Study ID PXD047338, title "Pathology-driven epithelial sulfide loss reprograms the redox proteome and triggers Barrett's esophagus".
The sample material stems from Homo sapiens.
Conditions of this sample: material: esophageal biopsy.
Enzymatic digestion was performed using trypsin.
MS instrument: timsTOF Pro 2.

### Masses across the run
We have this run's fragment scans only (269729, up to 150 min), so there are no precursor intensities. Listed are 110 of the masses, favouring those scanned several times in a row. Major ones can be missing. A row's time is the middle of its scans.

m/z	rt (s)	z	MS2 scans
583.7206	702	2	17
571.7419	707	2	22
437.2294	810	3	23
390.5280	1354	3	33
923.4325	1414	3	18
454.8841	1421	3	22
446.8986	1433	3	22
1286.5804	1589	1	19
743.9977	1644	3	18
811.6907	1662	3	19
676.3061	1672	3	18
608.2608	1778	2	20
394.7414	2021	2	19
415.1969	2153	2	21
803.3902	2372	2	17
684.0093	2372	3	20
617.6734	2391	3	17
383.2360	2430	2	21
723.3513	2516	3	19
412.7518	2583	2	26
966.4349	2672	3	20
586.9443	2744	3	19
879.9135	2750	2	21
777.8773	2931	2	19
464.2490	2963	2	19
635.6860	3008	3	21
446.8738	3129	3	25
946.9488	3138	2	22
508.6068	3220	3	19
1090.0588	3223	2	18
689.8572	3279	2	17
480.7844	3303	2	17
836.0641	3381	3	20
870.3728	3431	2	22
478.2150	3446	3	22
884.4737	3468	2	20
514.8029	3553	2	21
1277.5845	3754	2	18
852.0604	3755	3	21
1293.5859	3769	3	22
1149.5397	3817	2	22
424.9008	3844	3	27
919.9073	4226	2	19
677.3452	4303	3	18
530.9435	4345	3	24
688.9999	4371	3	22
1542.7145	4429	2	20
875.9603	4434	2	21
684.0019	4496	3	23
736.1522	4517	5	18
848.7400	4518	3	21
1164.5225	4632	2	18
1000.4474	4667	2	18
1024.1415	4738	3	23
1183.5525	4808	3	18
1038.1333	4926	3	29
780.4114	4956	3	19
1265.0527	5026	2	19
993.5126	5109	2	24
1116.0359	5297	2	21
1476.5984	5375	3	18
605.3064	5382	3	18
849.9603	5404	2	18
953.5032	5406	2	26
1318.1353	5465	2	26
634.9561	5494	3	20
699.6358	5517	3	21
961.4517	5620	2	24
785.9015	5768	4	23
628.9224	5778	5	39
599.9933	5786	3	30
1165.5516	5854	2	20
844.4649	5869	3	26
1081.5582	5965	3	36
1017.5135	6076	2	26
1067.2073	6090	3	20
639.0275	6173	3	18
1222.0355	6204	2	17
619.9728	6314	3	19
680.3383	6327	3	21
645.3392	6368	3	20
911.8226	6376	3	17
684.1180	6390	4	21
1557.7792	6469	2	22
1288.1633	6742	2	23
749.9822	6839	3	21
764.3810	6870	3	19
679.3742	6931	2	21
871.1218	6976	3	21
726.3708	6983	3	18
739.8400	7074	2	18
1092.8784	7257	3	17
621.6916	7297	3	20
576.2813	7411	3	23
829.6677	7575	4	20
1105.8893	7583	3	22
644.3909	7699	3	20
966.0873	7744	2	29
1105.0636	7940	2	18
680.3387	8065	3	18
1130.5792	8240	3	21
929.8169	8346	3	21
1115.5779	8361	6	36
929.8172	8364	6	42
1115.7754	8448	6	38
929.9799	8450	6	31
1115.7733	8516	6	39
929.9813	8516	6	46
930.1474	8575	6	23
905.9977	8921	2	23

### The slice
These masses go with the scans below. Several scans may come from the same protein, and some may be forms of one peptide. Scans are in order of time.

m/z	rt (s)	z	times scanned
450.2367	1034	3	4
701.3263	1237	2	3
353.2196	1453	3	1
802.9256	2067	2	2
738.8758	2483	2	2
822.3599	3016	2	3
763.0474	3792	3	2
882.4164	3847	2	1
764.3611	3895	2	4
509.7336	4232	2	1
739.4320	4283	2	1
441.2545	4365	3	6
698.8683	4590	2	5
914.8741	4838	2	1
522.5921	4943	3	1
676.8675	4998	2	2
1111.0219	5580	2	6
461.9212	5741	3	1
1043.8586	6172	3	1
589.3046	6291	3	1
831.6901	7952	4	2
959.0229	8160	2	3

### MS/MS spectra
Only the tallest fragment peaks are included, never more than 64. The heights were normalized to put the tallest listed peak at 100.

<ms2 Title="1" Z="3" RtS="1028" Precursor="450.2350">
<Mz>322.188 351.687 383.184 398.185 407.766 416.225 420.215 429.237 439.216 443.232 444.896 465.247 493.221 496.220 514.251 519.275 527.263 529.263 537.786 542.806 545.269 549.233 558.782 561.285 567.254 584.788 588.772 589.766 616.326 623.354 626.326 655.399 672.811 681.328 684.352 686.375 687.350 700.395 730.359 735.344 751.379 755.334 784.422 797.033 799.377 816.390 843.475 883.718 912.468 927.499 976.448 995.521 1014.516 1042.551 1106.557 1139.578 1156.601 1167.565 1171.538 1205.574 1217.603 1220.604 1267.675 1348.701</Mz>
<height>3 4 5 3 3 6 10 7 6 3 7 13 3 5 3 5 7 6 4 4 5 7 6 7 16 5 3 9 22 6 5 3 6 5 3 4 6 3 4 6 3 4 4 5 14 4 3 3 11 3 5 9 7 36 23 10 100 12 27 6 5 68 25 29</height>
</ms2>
Marked peaks:
351.69 → y6++
816.39 → y7+ +N
465.25 → y8++ +I
529.26 → y9++ +Q
1220.60 → y10+ +Y
443.23 → y4-NH3+
684.35 → y6-H2O+
799.38 → y7-NH3+
912.47 → y8-NH3+
1348.70 → prec+
Candidate peptides:
1) KYQINQNGEVR (0.95)
Protein: 5'-3' exoribonuclease 1 (XRN1, Q8IZH2)

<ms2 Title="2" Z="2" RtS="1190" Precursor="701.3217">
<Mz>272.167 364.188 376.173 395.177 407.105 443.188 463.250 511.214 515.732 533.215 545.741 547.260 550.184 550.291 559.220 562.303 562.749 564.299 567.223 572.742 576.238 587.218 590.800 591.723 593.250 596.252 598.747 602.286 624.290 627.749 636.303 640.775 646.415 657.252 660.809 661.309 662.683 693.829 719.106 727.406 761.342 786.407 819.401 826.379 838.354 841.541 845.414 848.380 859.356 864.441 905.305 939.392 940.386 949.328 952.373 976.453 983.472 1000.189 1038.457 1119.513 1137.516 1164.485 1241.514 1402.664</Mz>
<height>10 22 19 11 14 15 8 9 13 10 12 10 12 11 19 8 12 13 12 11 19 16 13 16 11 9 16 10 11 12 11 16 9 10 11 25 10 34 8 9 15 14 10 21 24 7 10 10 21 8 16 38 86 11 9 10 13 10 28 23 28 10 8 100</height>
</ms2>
Marked peaks:
939.39 → y9+
1038.46 → y10+ +V
1137.52 → y11+ +V
364.19 → b3+ +TYV
463.25 → b4+ +V
564.30 → b5+ +T
511.21 → y10-NH3++
1119.51 → y11-H2O+
Candidate peptides:
1) TYVVTGNM[+15.9949]GSNDK (0.90)
Protein: Desmoglein-1 (DSG1, Q02413), a common contaminant

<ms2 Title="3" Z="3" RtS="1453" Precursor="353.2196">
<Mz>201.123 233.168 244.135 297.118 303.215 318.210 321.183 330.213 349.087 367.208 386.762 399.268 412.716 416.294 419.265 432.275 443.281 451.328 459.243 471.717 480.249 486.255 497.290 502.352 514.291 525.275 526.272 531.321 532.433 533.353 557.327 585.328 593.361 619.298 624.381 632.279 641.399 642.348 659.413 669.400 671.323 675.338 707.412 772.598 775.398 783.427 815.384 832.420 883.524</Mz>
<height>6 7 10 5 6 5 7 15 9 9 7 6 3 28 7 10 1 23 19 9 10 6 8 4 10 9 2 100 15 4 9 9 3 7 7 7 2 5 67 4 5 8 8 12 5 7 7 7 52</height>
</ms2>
Marked peaks:
303.22 → y2+ +KR
416.29 → y3+ +I
531.32 → y4+ +D
659.41 → y5+ +K
330.21 → y5++
386.76 → y6++ +L
642.35 → b6+
883.52 → b8+ +IK
399.27 → y3-NH3+
514.29 → y4-NH3+
641.40 → y5-H2O+
486.26 → int(ELKD)
Candidate peptides:
1) GVELKDIKR (0.99)
Protein: Complement component C9 (C9, P02748)

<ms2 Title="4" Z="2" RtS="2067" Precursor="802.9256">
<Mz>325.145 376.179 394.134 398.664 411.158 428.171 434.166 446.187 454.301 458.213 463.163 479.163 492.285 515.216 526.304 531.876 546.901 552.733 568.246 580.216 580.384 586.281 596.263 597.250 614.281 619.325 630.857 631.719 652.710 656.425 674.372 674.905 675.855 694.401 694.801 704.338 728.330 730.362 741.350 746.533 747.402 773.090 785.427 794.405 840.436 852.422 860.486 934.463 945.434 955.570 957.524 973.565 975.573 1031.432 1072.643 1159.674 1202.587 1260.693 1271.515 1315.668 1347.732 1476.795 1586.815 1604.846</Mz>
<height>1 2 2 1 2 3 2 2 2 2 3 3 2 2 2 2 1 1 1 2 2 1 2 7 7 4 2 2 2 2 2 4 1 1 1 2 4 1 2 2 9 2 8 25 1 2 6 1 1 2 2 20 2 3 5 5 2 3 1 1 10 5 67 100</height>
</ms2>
Marked peaks:
747.40 → y6+
860.49 → y7+ +L
973.57 → y8+ +L
1072.64 → y9+ +V
1159.67 → y10+ +S
1260.69 → y11+ +T
630.86 → y11++
1347.73 → y12+ +S
674.37 → y12++
1476.80 → y13+ +E
446.19 → b4+
730.36 → y6-NH3+
955.57 → y8-H2O+
428.17 → b4-H2O+
515.22 → b5-H2O+
614.28 → b6-H2O+
840.44 → b8-H2O+
794.41 → prec-NH3++
1604.85 → prec+
454.30 → int(VLLQ)
Candidate peptides:
1) QESTSVLLQQSEKK (0.99)
Protein: Desmoglein-2 (DSG2, Q14126)

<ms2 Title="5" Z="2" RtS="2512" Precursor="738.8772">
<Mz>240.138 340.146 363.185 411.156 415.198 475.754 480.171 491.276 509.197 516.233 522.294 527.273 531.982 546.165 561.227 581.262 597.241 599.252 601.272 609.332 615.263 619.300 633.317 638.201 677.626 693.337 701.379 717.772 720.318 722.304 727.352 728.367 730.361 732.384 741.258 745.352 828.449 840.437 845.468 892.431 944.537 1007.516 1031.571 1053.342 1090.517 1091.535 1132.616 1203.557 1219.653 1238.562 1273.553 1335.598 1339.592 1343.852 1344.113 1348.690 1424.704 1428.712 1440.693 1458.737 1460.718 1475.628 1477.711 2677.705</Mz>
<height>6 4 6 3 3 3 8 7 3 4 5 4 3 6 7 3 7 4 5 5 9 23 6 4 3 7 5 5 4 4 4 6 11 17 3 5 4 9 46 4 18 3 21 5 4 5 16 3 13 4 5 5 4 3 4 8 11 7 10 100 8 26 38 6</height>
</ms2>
Relative to scan 4, this peptide measures about 128.10 Da lighter. Shifted by that mass: scan 4's y6+ to 619.30 (y5+ here), y7+ to 732.38 (y6+ here), y8+ to 845.47 (y7+ here), y9+ to 944.54 (y8+ here), y10+ to 1031.57 (y9+ here).
Marked peaks:
363.19 → y3+ +SEK
619.30 → y5+ +QQ
732.38 → y6+ +L
845.47 → y7+ +L
944.54 → y8+ +V
1031.57 → y9+ +S
1132.62 → y10+ +T
1219.65 → y11+ +S
1348.69 → y12+ +E
828.45 → y7-NH3+
615.26 → b6-NH3+
727.35 → b7-H2O+
840.44 → b8-H2O+
730.36 → prec-NH3++
Candidate peptides:
1) QESTSVLLQQSEK (0.99)
Protein: Desmoglein-2 (DSG2, Q14126)

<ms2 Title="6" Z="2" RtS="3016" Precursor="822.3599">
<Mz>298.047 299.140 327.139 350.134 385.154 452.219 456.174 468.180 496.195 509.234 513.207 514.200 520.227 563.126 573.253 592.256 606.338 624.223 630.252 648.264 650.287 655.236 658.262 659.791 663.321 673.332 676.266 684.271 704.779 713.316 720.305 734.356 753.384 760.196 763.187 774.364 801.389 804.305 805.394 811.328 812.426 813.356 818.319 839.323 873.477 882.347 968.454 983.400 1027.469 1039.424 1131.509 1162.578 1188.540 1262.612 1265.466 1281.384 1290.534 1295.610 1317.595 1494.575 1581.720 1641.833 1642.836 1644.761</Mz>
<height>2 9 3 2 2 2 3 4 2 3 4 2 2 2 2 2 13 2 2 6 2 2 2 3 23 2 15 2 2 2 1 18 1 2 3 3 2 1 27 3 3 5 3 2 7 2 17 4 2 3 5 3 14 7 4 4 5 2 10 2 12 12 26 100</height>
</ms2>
Marked peaks:
452.22 → y4+
663.32 → y7+ +GPG
734.36 → y8+ +A
805.39 → y9+ +A
968.45 → y10+ +Y
1131.51 → y11+ +Y
1188.54 → y12+ +G
1317.60 → y13+ +E
327.14 → b2+ +YY
456.17 → b3+ +E
513.21 → b4+ +G
676.27 → b5+ +Y
839.32 → b6+ +Y
650.29 → y13-H2O++
658.26 → b5-H2O+
299.14 → a2+
648.26 → a5+
811.33 → a6+
813.36 → prec-H2O++
350.13 → int(YEG)
Candidate peptides:
1) YYEGYYAAGPGYGGR (0.99)
Protein: Lipoma-preferred partner (LPP, Q93052)

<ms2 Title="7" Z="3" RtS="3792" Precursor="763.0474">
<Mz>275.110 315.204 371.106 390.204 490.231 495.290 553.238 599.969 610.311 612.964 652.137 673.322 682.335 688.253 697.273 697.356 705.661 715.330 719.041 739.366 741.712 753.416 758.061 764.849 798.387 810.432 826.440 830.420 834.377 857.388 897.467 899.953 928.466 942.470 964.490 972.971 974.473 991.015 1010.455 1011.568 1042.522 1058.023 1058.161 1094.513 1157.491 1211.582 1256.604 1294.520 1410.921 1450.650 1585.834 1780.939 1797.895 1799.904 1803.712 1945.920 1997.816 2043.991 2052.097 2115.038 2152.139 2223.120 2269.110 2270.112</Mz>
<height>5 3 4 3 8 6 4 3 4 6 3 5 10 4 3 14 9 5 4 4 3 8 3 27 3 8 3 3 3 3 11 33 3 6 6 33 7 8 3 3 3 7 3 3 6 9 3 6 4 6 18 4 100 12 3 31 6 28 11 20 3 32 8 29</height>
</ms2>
Marked peaks:
495.29 → y4+
610.31 → y5+ +D
697.36 → y6+ +S
810.43 → y7+ +L
897.47 → y8+ +S
1585.83 → y14+
1797.90 → y16+ +PD
972.97 → y17++ +M[+15.9949]
2043.99 → y18+ +V
2115.04 → y19+ +A
1058.02 → y19++
739.37 → y20+++ +T
490.23 → b5+
315.20 → y3-NH3+
741.71 → prec-CH4SO+++
Candidate peptides:
1) ATAVM[+15.9949]PDGQFKDISLSDYKGK (0.99)
Protein: Peroxiredoxin-1 (PRDX1, Q06830)

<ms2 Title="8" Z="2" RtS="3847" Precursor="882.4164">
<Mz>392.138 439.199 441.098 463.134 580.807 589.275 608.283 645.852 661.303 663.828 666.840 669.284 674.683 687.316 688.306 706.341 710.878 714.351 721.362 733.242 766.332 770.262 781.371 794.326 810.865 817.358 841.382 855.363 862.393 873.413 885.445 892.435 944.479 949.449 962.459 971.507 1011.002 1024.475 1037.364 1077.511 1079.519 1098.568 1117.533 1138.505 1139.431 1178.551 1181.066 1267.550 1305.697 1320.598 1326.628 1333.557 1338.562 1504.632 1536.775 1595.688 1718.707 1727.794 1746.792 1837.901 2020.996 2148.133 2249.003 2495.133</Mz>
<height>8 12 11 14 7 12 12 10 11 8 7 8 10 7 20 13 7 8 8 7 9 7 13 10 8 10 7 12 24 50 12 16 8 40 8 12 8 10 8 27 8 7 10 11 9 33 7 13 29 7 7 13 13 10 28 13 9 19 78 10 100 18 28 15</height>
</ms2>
Marked peaks:
608.28 → y5+
721.36 → y6+ +L
892.44 → y8+ +GN
949.45 → y9+ +G
1077.51 → y10+ +Q
1178.55 → y11+ +T
439.20 → b3+ +QFY
687.32 → b5+ +FT
855.36 → b7-NH3+
873.41 → prec-H2O++
Candidate peptides:
1) QFYFTQGGNLM[+15.9949]SQAR (0.99)
Protein: DCC-interacting protein 13-alpha (APPL1, Q9UKG1)

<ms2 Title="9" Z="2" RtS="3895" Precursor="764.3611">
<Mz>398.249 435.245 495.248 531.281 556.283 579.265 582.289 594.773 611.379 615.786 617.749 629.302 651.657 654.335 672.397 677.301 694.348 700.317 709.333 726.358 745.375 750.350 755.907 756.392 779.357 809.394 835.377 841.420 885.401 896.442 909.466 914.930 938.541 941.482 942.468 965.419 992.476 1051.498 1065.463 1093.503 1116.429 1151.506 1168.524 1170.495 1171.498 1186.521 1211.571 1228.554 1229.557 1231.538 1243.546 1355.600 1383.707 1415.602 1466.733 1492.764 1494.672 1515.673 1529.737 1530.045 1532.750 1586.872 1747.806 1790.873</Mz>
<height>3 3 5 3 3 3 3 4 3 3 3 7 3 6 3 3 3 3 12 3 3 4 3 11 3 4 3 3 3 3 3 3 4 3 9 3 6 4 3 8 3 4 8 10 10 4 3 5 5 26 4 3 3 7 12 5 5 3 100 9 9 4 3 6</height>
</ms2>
Marked peaks: -
Candidate peptides: no peptide assigned

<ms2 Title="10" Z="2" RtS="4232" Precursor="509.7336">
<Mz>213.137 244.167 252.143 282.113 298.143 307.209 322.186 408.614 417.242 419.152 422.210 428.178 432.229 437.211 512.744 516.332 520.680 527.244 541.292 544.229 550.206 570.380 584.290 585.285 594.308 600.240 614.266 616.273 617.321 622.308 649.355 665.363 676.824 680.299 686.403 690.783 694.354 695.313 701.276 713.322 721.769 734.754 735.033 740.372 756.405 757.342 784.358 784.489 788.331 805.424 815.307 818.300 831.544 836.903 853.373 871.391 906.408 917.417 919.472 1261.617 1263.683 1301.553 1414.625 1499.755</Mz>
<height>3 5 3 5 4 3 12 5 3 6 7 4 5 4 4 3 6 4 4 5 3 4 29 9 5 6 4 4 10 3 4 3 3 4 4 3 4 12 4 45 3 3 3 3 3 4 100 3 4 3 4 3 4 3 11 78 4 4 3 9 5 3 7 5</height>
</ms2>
Marked peaks:
322.19 → y2+ +FR
437.21 → y3+ +D
713.32 → y5+ +EF
784.36 → y6+ +A
871.39 → y7+ +S
695.31 → y5-H2O+
853.37 → y7-H2O+
Candidate peptides:
1) FSAEFDFR (0.99)
Protein: Vitamin K-dependent protein S (PROS1, P07225)

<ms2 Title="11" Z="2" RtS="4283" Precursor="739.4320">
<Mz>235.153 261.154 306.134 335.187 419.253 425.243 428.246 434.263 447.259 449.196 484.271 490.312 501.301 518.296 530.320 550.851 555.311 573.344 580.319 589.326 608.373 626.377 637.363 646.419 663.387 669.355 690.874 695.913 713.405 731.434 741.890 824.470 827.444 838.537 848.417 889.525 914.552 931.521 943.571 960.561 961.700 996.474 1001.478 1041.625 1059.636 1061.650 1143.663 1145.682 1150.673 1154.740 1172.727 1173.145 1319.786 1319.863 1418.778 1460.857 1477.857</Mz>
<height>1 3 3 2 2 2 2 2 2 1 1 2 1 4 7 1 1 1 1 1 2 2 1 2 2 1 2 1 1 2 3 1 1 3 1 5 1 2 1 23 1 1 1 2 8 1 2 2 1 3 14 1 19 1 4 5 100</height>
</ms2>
Marked peaks:
335.19 → y3+ +TSK
434.26 → y4+ +V
646.42 → y6+ +VI
889.53 → y8+ +DK
960.56 → y9+ +A
1059.64 → y10+ +V
530.32 → y10++
1172.73 → y11+ +L
1319.79 → y12+ +F
695.91 → y13++ +A
518.30 → b5+
589.33 → b6+ +A
931.52 → b9+ +DKV
1143.66 → b11+ +IV
1041.63 → y10-H2O+
1477.86 → prec+
Candidate peptides:
1) SAFLVADKVIVTSK (0.99)
Protein: Endoplasmin (HSP90B1, P14625)

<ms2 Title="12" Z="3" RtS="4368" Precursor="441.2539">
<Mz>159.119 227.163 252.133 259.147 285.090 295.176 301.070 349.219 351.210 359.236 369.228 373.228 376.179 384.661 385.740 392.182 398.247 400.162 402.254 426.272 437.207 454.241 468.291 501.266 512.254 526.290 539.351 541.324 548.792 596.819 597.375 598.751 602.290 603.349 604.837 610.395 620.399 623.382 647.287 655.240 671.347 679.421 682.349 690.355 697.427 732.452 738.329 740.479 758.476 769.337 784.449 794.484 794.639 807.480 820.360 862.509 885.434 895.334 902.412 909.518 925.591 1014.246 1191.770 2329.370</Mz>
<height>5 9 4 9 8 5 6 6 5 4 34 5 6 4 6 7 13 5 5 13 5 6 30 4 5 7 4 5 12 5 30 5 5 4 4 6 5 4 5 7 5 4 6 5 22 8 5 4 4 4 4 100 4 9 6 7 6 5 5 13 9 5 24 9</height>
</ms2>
Marked peaks:
697.43 → y6+
349.22 → y6++
794.48 → y7+ +P
909.52 → y8+ +D
Candidate peptides:
1) WLIDPLPVNVR (0.85)
Protein: Nephrocystin-3 (NPHP3, Q7Z494)

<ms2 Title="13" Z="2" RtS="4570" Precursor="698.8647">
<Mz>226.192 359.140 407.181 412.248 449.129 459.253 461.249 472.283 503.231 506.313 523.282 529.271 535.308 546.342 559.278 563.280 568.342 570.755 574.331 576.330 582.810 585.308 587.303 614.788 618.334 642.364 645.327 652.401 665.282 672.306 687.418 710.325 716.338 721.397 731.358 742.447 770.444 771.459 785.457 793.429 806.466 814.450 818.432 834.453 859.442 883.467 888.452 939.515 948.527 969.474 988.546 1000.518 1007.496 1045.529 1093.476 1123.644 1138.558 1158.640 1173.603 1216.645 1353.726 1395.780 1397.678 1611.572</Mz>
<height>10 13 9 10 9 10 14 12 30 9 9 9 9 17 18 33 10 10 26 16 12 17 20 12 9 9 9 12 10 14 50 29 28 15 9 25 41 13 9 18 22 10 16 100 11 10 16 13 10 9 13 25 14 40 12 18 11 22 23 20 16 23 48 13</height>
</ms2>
Marked peaks:
563.28 → y5+
710.33 → y6+ +M[+15.9949]
461.25 → b4+
574.33 → b5+ +I
687.42 → b6+ +L
834.45 → b7+ +M[+15.9949]
1045.53 → b9+ +PN
523.28 → b9++
1158.64 → b10+ +I
546.34 → a5+
359.14 → int(M[+15.9949]PN)
Candidate peptides:
1) FKGQILM[+15.9949]PNIGY (0.99)
Protein: Large ribosomal subunit protein eL32 (RPL32, P62910)

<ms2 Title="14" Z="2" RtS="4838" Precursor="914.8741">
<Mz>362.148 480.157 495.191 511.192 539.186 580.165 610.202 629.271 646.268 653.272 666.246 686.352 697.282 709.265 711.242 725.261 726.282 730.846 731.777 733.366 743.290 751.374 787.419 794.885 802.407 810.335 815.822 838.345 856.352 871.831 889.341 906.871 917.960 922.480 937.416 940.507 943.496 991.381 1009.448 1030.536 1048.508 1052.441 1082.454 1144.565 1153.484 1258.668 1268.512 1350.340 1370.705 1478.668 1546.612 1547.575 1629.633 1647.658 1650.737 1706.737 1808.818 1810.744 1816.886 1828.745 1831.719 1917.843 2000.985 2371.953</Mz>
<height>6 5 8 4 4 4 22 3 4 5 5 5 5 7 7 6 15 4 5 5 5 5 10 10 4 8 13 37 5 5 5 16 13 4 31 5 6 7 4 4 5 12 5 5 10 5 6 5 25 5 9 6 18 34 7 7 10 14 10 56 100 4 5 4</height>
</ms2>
Marked peaks:
991.38 → y8+
539.19 → b5+
725.26 → b6+ +W
838.35 → b7+ +I
937.42 → b8+ +V
1052.44 → b9+ +D
1153.48 → b10+ +T
1268.51 → b11+ +D
1546.61 → b13+ +YD
1647.66 → b14+ +T
1629.63 → b14-H2O+
815.82 → b14-NH3++
511.19 → a5+
Candidate peptides:
1) GNDDHWIVDTDYDTY (0.99)
Protein: Retinol-binding protein 4 (RBP4, P02753)

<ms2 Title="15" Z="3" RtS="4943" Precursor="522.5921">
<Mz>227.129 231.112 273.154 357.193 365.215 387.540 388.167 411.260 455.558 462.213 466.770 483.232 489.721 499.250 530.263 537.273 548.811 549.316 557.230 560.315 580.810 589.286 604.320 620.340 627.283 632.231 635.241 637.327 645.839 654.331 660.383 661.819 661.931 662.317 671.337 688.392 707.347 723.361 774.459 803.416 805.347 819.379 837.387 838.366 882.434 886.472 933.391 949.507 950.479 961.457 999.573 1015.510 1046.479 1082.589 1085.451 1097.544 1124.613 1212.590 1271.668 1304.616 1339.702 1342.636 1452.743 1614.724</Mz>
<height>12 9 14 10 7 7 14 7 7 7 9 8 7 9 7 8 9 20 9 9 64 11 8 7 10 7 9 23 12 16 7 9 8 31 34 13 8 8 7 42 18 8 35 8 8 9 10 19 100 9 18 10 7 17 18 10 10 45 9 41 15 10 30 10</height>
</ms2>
Marked peaks:
537.27 → y4+
723.36 → y5+ +W
837.39 → y6+ +N
950.48 → y7+ +L
580.81 → y9++ +PL
387.54 → y9+++
1304.62 → b10+
819.38 → y6-H2O+
548.81 → y9-CH4SO++
1271.67 → y10-H2O+
Candidate peptides:
1) EFEPLLNWM[+15.9949]KDK (0.99)
Protein: Endoplasmin (HSP90B1, P14625)

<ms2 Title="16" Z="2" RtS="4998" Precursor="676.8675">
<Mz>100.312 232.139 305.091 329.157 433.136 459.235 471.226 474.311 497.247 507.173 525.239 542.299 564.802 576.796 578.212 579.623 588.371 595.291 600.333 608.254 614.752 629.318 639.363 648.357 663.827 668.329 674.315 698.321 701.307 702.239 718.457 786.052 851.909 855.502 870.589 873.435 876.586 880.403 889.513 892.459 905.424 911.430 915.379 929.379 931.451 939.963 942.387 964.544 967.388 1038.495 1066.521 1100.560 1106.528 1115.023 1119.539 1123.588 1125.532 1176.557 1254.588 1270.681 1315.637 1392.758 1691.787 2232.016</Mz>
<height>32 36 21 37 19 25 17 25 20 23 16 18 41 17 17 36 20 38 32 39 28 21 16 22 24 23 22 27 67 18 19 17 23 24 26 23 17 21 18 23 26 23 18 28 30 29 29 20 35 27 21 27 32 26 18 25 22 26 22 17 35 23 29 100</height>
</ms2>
Marked peaks: -
Candidate peptides: no confident match

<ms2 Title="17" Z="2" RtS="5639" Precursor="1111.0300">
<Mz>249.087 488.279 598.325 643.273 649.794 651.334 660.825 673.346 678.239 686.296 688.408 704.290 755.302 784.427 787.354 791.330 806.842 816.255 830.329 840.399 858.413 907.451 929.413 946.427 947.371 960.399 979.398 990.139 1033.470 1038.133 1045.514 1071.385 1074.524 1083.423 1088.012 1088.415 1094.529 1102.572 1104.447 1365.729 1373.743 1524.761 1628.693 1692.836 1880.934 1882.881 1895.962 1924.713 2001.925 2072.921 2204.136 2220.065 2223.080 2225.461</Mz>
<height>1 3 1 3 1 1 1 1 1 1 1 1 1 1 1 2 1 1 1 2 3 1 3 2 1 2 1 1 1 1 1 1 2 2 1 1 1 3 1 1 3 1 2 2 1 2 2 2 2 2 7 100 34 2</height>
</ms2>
Marked peaks:
488.28 → y4+
688.41 → y6+ +TV
1074.52 → y9+ +QEE
1373.74 → y12+ +VSI
643.27 → b6+
946.43 → b9+ +FGV
1033.47 → b10+ +S
1045.51 → y19-NH3++
830.33 → b8-NH3+
929.41 → b9-NH3+
Candidate peptides:
1) IEDGNNFGVSIQEETVAELR via the M+1 peak (0.25)
2) IEDGNNFGVSIQ[+0.9840]EETVAELR (0.20)
3) IEDGNN[+0.9840]FGVSIQEETVAELR (0.10)
Protein: Proteasome activator complex subunit 3 (PSME3, P61289), if the peptide is right

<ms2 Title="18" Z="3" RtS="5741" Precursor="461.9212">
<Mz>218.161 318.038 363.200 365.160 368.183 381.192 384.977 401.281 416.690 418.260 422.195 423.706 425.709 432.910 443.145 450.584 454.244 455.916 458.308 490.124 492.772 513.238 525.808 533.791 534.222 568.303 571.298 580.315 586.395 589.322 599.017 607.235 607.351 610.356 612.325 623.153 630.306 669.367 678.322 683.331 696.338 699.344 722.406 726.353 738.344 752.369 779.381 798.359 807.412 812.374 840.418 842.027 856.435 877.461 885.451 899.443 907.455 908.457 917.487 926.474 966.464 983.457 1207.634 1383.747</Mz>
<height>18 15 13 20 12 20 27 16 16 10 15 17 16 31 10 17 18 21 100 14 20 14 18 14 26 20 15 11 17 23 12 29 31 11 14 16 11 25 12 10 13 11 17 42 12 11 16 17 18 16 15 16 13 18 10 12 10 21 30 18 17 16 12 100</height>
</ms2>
Marked peaks:
401.28 → y3+ +ILR
458.31 → y4+ +G
586.40 → y5+ +K
363.20 → y6++ +D[+23.9581]
840.42 → y7+ +D
533.79 → y9++ +II
798.36 → b7+
926.47 → b8+ +K
908.46 → b8-H2O+
966.46 → b9-NH3+
455.92 → prec-H2O+++
1383.75 → prec+
Candidate peptides:
1) GLFIIDDKGILR, carrying an aluminium ion in place of three protons (+23.958 Da) at an undetermined site (0.90)
Protein: Peroxiredoxin-1 (PRDX1, Q06830) (or a close relative)

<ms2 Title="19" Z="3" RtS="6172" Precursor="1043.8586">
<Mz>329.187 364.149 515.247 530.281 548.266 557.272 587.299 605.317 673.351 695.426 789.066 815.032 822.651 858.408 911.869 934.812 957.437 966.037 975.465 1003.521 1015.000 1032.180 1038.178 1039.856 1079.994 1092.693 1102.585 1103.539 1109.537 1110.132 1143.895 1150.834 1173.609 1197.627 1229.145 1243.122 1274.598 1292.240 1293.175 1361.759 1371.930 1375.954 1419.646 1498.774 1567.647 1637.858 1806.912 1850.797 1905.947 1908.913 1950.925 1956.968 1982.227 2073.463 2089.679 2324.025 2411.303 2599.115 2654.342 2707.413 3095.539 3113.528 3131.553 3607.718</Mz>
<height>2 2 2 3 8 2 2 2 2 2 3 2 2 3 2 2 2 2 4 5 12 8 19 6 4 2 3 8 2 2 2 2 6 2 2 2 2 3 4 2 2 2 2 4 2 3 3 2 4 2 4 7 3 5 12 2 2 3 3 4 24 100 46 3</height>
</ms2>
Marked peaks:
605.32 → y5+
1003.52 → y9+
1102.59 → y10+ +V
1173.61 → y11+ +A
587.30 → y11++
1243.12 → y24++
364.15 → b3+ +ESF
548.27 → b5+ +LA
975.47 → b10+
1103.54 → b11+ +Q
1956.97 → b19+
858.41 → b9-H2O+
2707.41 → b27-H2O+
1038.18 → prec-NH3+++
Candidate peptides:
1) ESFLAPSSGVQPTLAM[+15.9949]PNIAVGQNVTVTER (0.90)
Protein: Desmoglein-2 (DSG2, Q14126)

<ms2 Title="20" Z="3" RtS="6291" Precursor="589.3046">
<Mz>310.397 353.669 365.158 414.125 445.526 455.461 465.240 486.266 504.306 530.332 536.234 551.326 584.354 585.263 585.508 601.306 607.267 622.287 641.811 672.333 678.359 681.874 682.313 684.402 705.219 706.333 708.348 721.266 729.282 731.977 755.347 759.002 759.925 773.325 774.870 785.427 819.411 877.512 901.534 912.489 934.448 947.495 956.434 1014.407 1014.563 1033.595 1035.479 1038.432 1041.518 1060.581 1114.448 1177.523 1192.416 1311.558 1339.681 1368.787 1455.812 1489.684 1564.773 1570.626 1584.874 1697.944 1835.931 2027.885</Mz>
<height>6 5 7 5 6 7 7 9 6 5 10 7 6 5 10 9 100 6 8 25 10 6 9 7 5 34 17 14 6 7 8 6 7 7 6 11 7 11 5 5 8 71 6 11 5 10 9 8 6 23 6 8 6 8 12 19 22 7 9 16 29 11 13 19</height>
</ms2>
Marked peaks:
607.27 → y5+
706.33 → y6+ +V
353.67 → y6++
819.41 → y7+ +L
934.45 → y8+ +D
1035.48 → y9+ +T
584.35 → b5+
947.50 → b8+ +FTD
1060.58 → b9+ +L
465.24 → b8-H2O++
Candidate peptides:
1) KVGWIFTDLVSEDTR (0.90)
Protein: Nuclear protein localization protein 4 homolog (NPLOC4, Q8TAT6)

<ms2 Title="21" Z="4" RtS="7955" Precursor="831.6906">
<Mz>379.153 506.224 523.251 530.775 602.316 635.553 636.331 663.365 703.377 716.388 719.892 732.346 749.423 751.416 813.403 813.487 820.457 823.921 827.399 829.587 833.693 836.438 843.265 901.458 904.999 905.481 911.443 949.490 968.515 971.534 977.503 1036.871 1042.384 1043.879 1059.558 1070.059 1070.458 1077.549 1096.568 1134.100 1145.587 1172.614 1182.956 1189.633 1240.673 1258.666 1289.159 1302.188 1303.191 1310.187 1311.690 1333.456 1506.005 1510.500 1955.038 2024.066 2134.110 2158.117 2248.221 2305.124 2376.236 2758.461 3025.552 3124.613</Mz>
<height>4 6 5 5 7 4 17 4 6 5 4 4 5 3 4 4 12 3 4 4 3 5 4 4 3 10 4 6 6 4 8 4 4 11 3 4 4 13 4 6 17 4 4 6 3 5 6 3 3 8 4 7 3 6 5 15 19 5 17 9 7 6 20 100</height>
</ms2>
Marked peaks:
1258.67 → y11+
703.38 → y12++ +F
1059.56 → y18++
1145.59 → y20++ +TA
1302.19 → y23++ +KNA
1096.57 → b19++
1240.67 → y11-H2O+
1172.61 → y21-NH3++
Candidate peptides:
1) FLTEVEKNATALYHVEAFKTGPEMQNILK via the M+2 peak (0.60)
Protein: Multiple inositol polyphosphate phosphatase 1 (MINPP1, Q9UNW1), if the peptide is right

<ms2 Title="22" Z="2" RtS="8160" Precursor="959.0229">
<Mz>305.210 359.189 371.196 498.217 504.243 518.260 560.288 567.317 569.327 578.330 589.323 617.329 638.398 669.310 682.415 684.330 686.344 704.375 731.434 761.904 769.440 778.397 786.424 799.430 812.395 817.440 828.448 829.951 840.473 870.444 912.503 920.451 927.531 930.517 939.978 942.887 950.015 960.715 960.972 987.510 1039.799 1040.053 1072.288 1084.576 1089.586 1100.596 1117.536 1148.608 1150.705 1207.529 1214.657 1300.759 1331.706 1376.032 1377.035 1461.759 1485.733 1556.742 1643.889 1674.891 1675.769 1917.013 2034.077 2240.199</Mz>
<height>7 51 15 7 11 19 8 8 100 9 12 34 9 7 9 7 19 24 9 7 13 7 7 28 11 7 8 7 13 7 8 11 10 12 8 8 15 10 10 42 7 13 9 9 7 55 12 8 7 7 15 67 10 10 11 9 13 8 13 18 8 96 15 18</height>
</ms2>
Marked peaks:
359.19 → y3+ +PDK
569.33 → y5+ +PL
682.42 → y6+ +I
769.44 → y7+ +S
840.47 → y8+ +A
987.51 → y9+ +M[+15.9949]
1100.60 → y10+ +L
1674.89 → y15+
371.20 → b3+ +LEQ
518.26 → b4+ +F
617.33 → b5+ +V
704.38 → b6+ +S
817.44 → b7+ +I
930.52 → b8+ +L
1148.61 → b10+ +M[+15.9949]A
686.34 → b6-H2O+
799.43 → b7-H2O+
912.50 → b8-H2O+
1331.71 → b12-NH3+
950.02 → prec-H2O++
504.24 → int(EQFV)
Candidate peptides:
1) LEQFVSILM[+15.9949]ASIPLPDK (0.99)
Protein: Purine nucleoside phosphorylase (PNP, P00491)

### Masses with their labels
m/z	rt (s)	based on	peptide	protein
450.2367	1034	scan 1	KYQINQNGEVR	XRN1
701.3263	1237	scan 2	TYVVTGNM[+15.9949]GSNDK	DSG1, a contaminant
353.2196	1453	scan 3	GVELKDIKR	C9
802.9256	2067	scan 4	QESTSVLLQQSEKK	DSG2
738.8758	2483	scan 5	QESTSVLLQQSEK	DSG2
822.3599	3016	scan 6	YYEGYYAAGPGYGGR	LPP
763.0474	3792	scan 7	ATAVM[+15.9949]PDGQFKDISLSDYKGK	PRDX1
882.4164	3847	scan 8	QFYFTQGGNLM[+15.9949]SQAR	APPL1
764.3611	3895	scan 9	not assigned	-
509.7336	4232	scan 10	FSAEFDFR	PROS1
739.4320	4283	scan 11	SAFLVADKVIVTSK	HSP90B1
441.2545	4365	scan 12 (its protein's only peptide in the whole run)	WLIDPLPVNVR	NPHP3 (rests on one peptide)
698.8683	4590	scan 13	FKGQILM[+15.9949]PNIGY	RPL32
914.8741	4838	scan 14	GNDDHWIVDTDYDTY	RBP4
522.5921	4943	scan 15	EFEPLLNWM[+15.9949]KDK	HSP90B1
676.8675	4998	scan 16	not assigned	-
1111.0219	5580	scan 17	IEDGNNFGVSIQEETVAELR via the M+1 peak (only a guess)	PSME3, if the peptide is right
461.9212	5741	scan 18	GLFIIDDKGILR with an aluminium ion in place of three protons (+23.958 Da) (unlocalised)	PRDX1 (or a close relative)
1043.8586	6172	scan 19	ESFLAPSSGVQPTLAM[+15.9949]PNIAVGQNVTVTER	DSG2
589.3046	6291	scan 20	KVGWIFTDLVSEDTR	NPLOC4
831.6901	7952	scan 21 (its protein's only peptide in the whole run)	FLTEVEKNATALYHVEAFKTGPEMQNILK via the M+2 peak (uncertain)	MINPP1, if the peptide is right (rests on one peptide)
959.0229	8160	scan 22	LEQFVSILM[+15.9949]ASIPLPDK	PNP

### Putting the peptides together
- Scans 4, 5 and 19: 3 peptides of Desmoglein-2 (DSG2, Q14126). These scans cover residues 549-562 and 1020-1049 of its 1118 residues.
- Scans 7 and 18: 2 peptides of Peroxiredoxin-1 (PRDX1, Q06830). These scans cover residues 17-37 and 129-140 of its 199 residues. 1 of the peptides could also come from a close relative.
- Scans 11 and 15: 2 peptides of Endoplasmin (HSP90B1, P14625). These scans cover residues 201-214 and 614-625 of its 803 residues.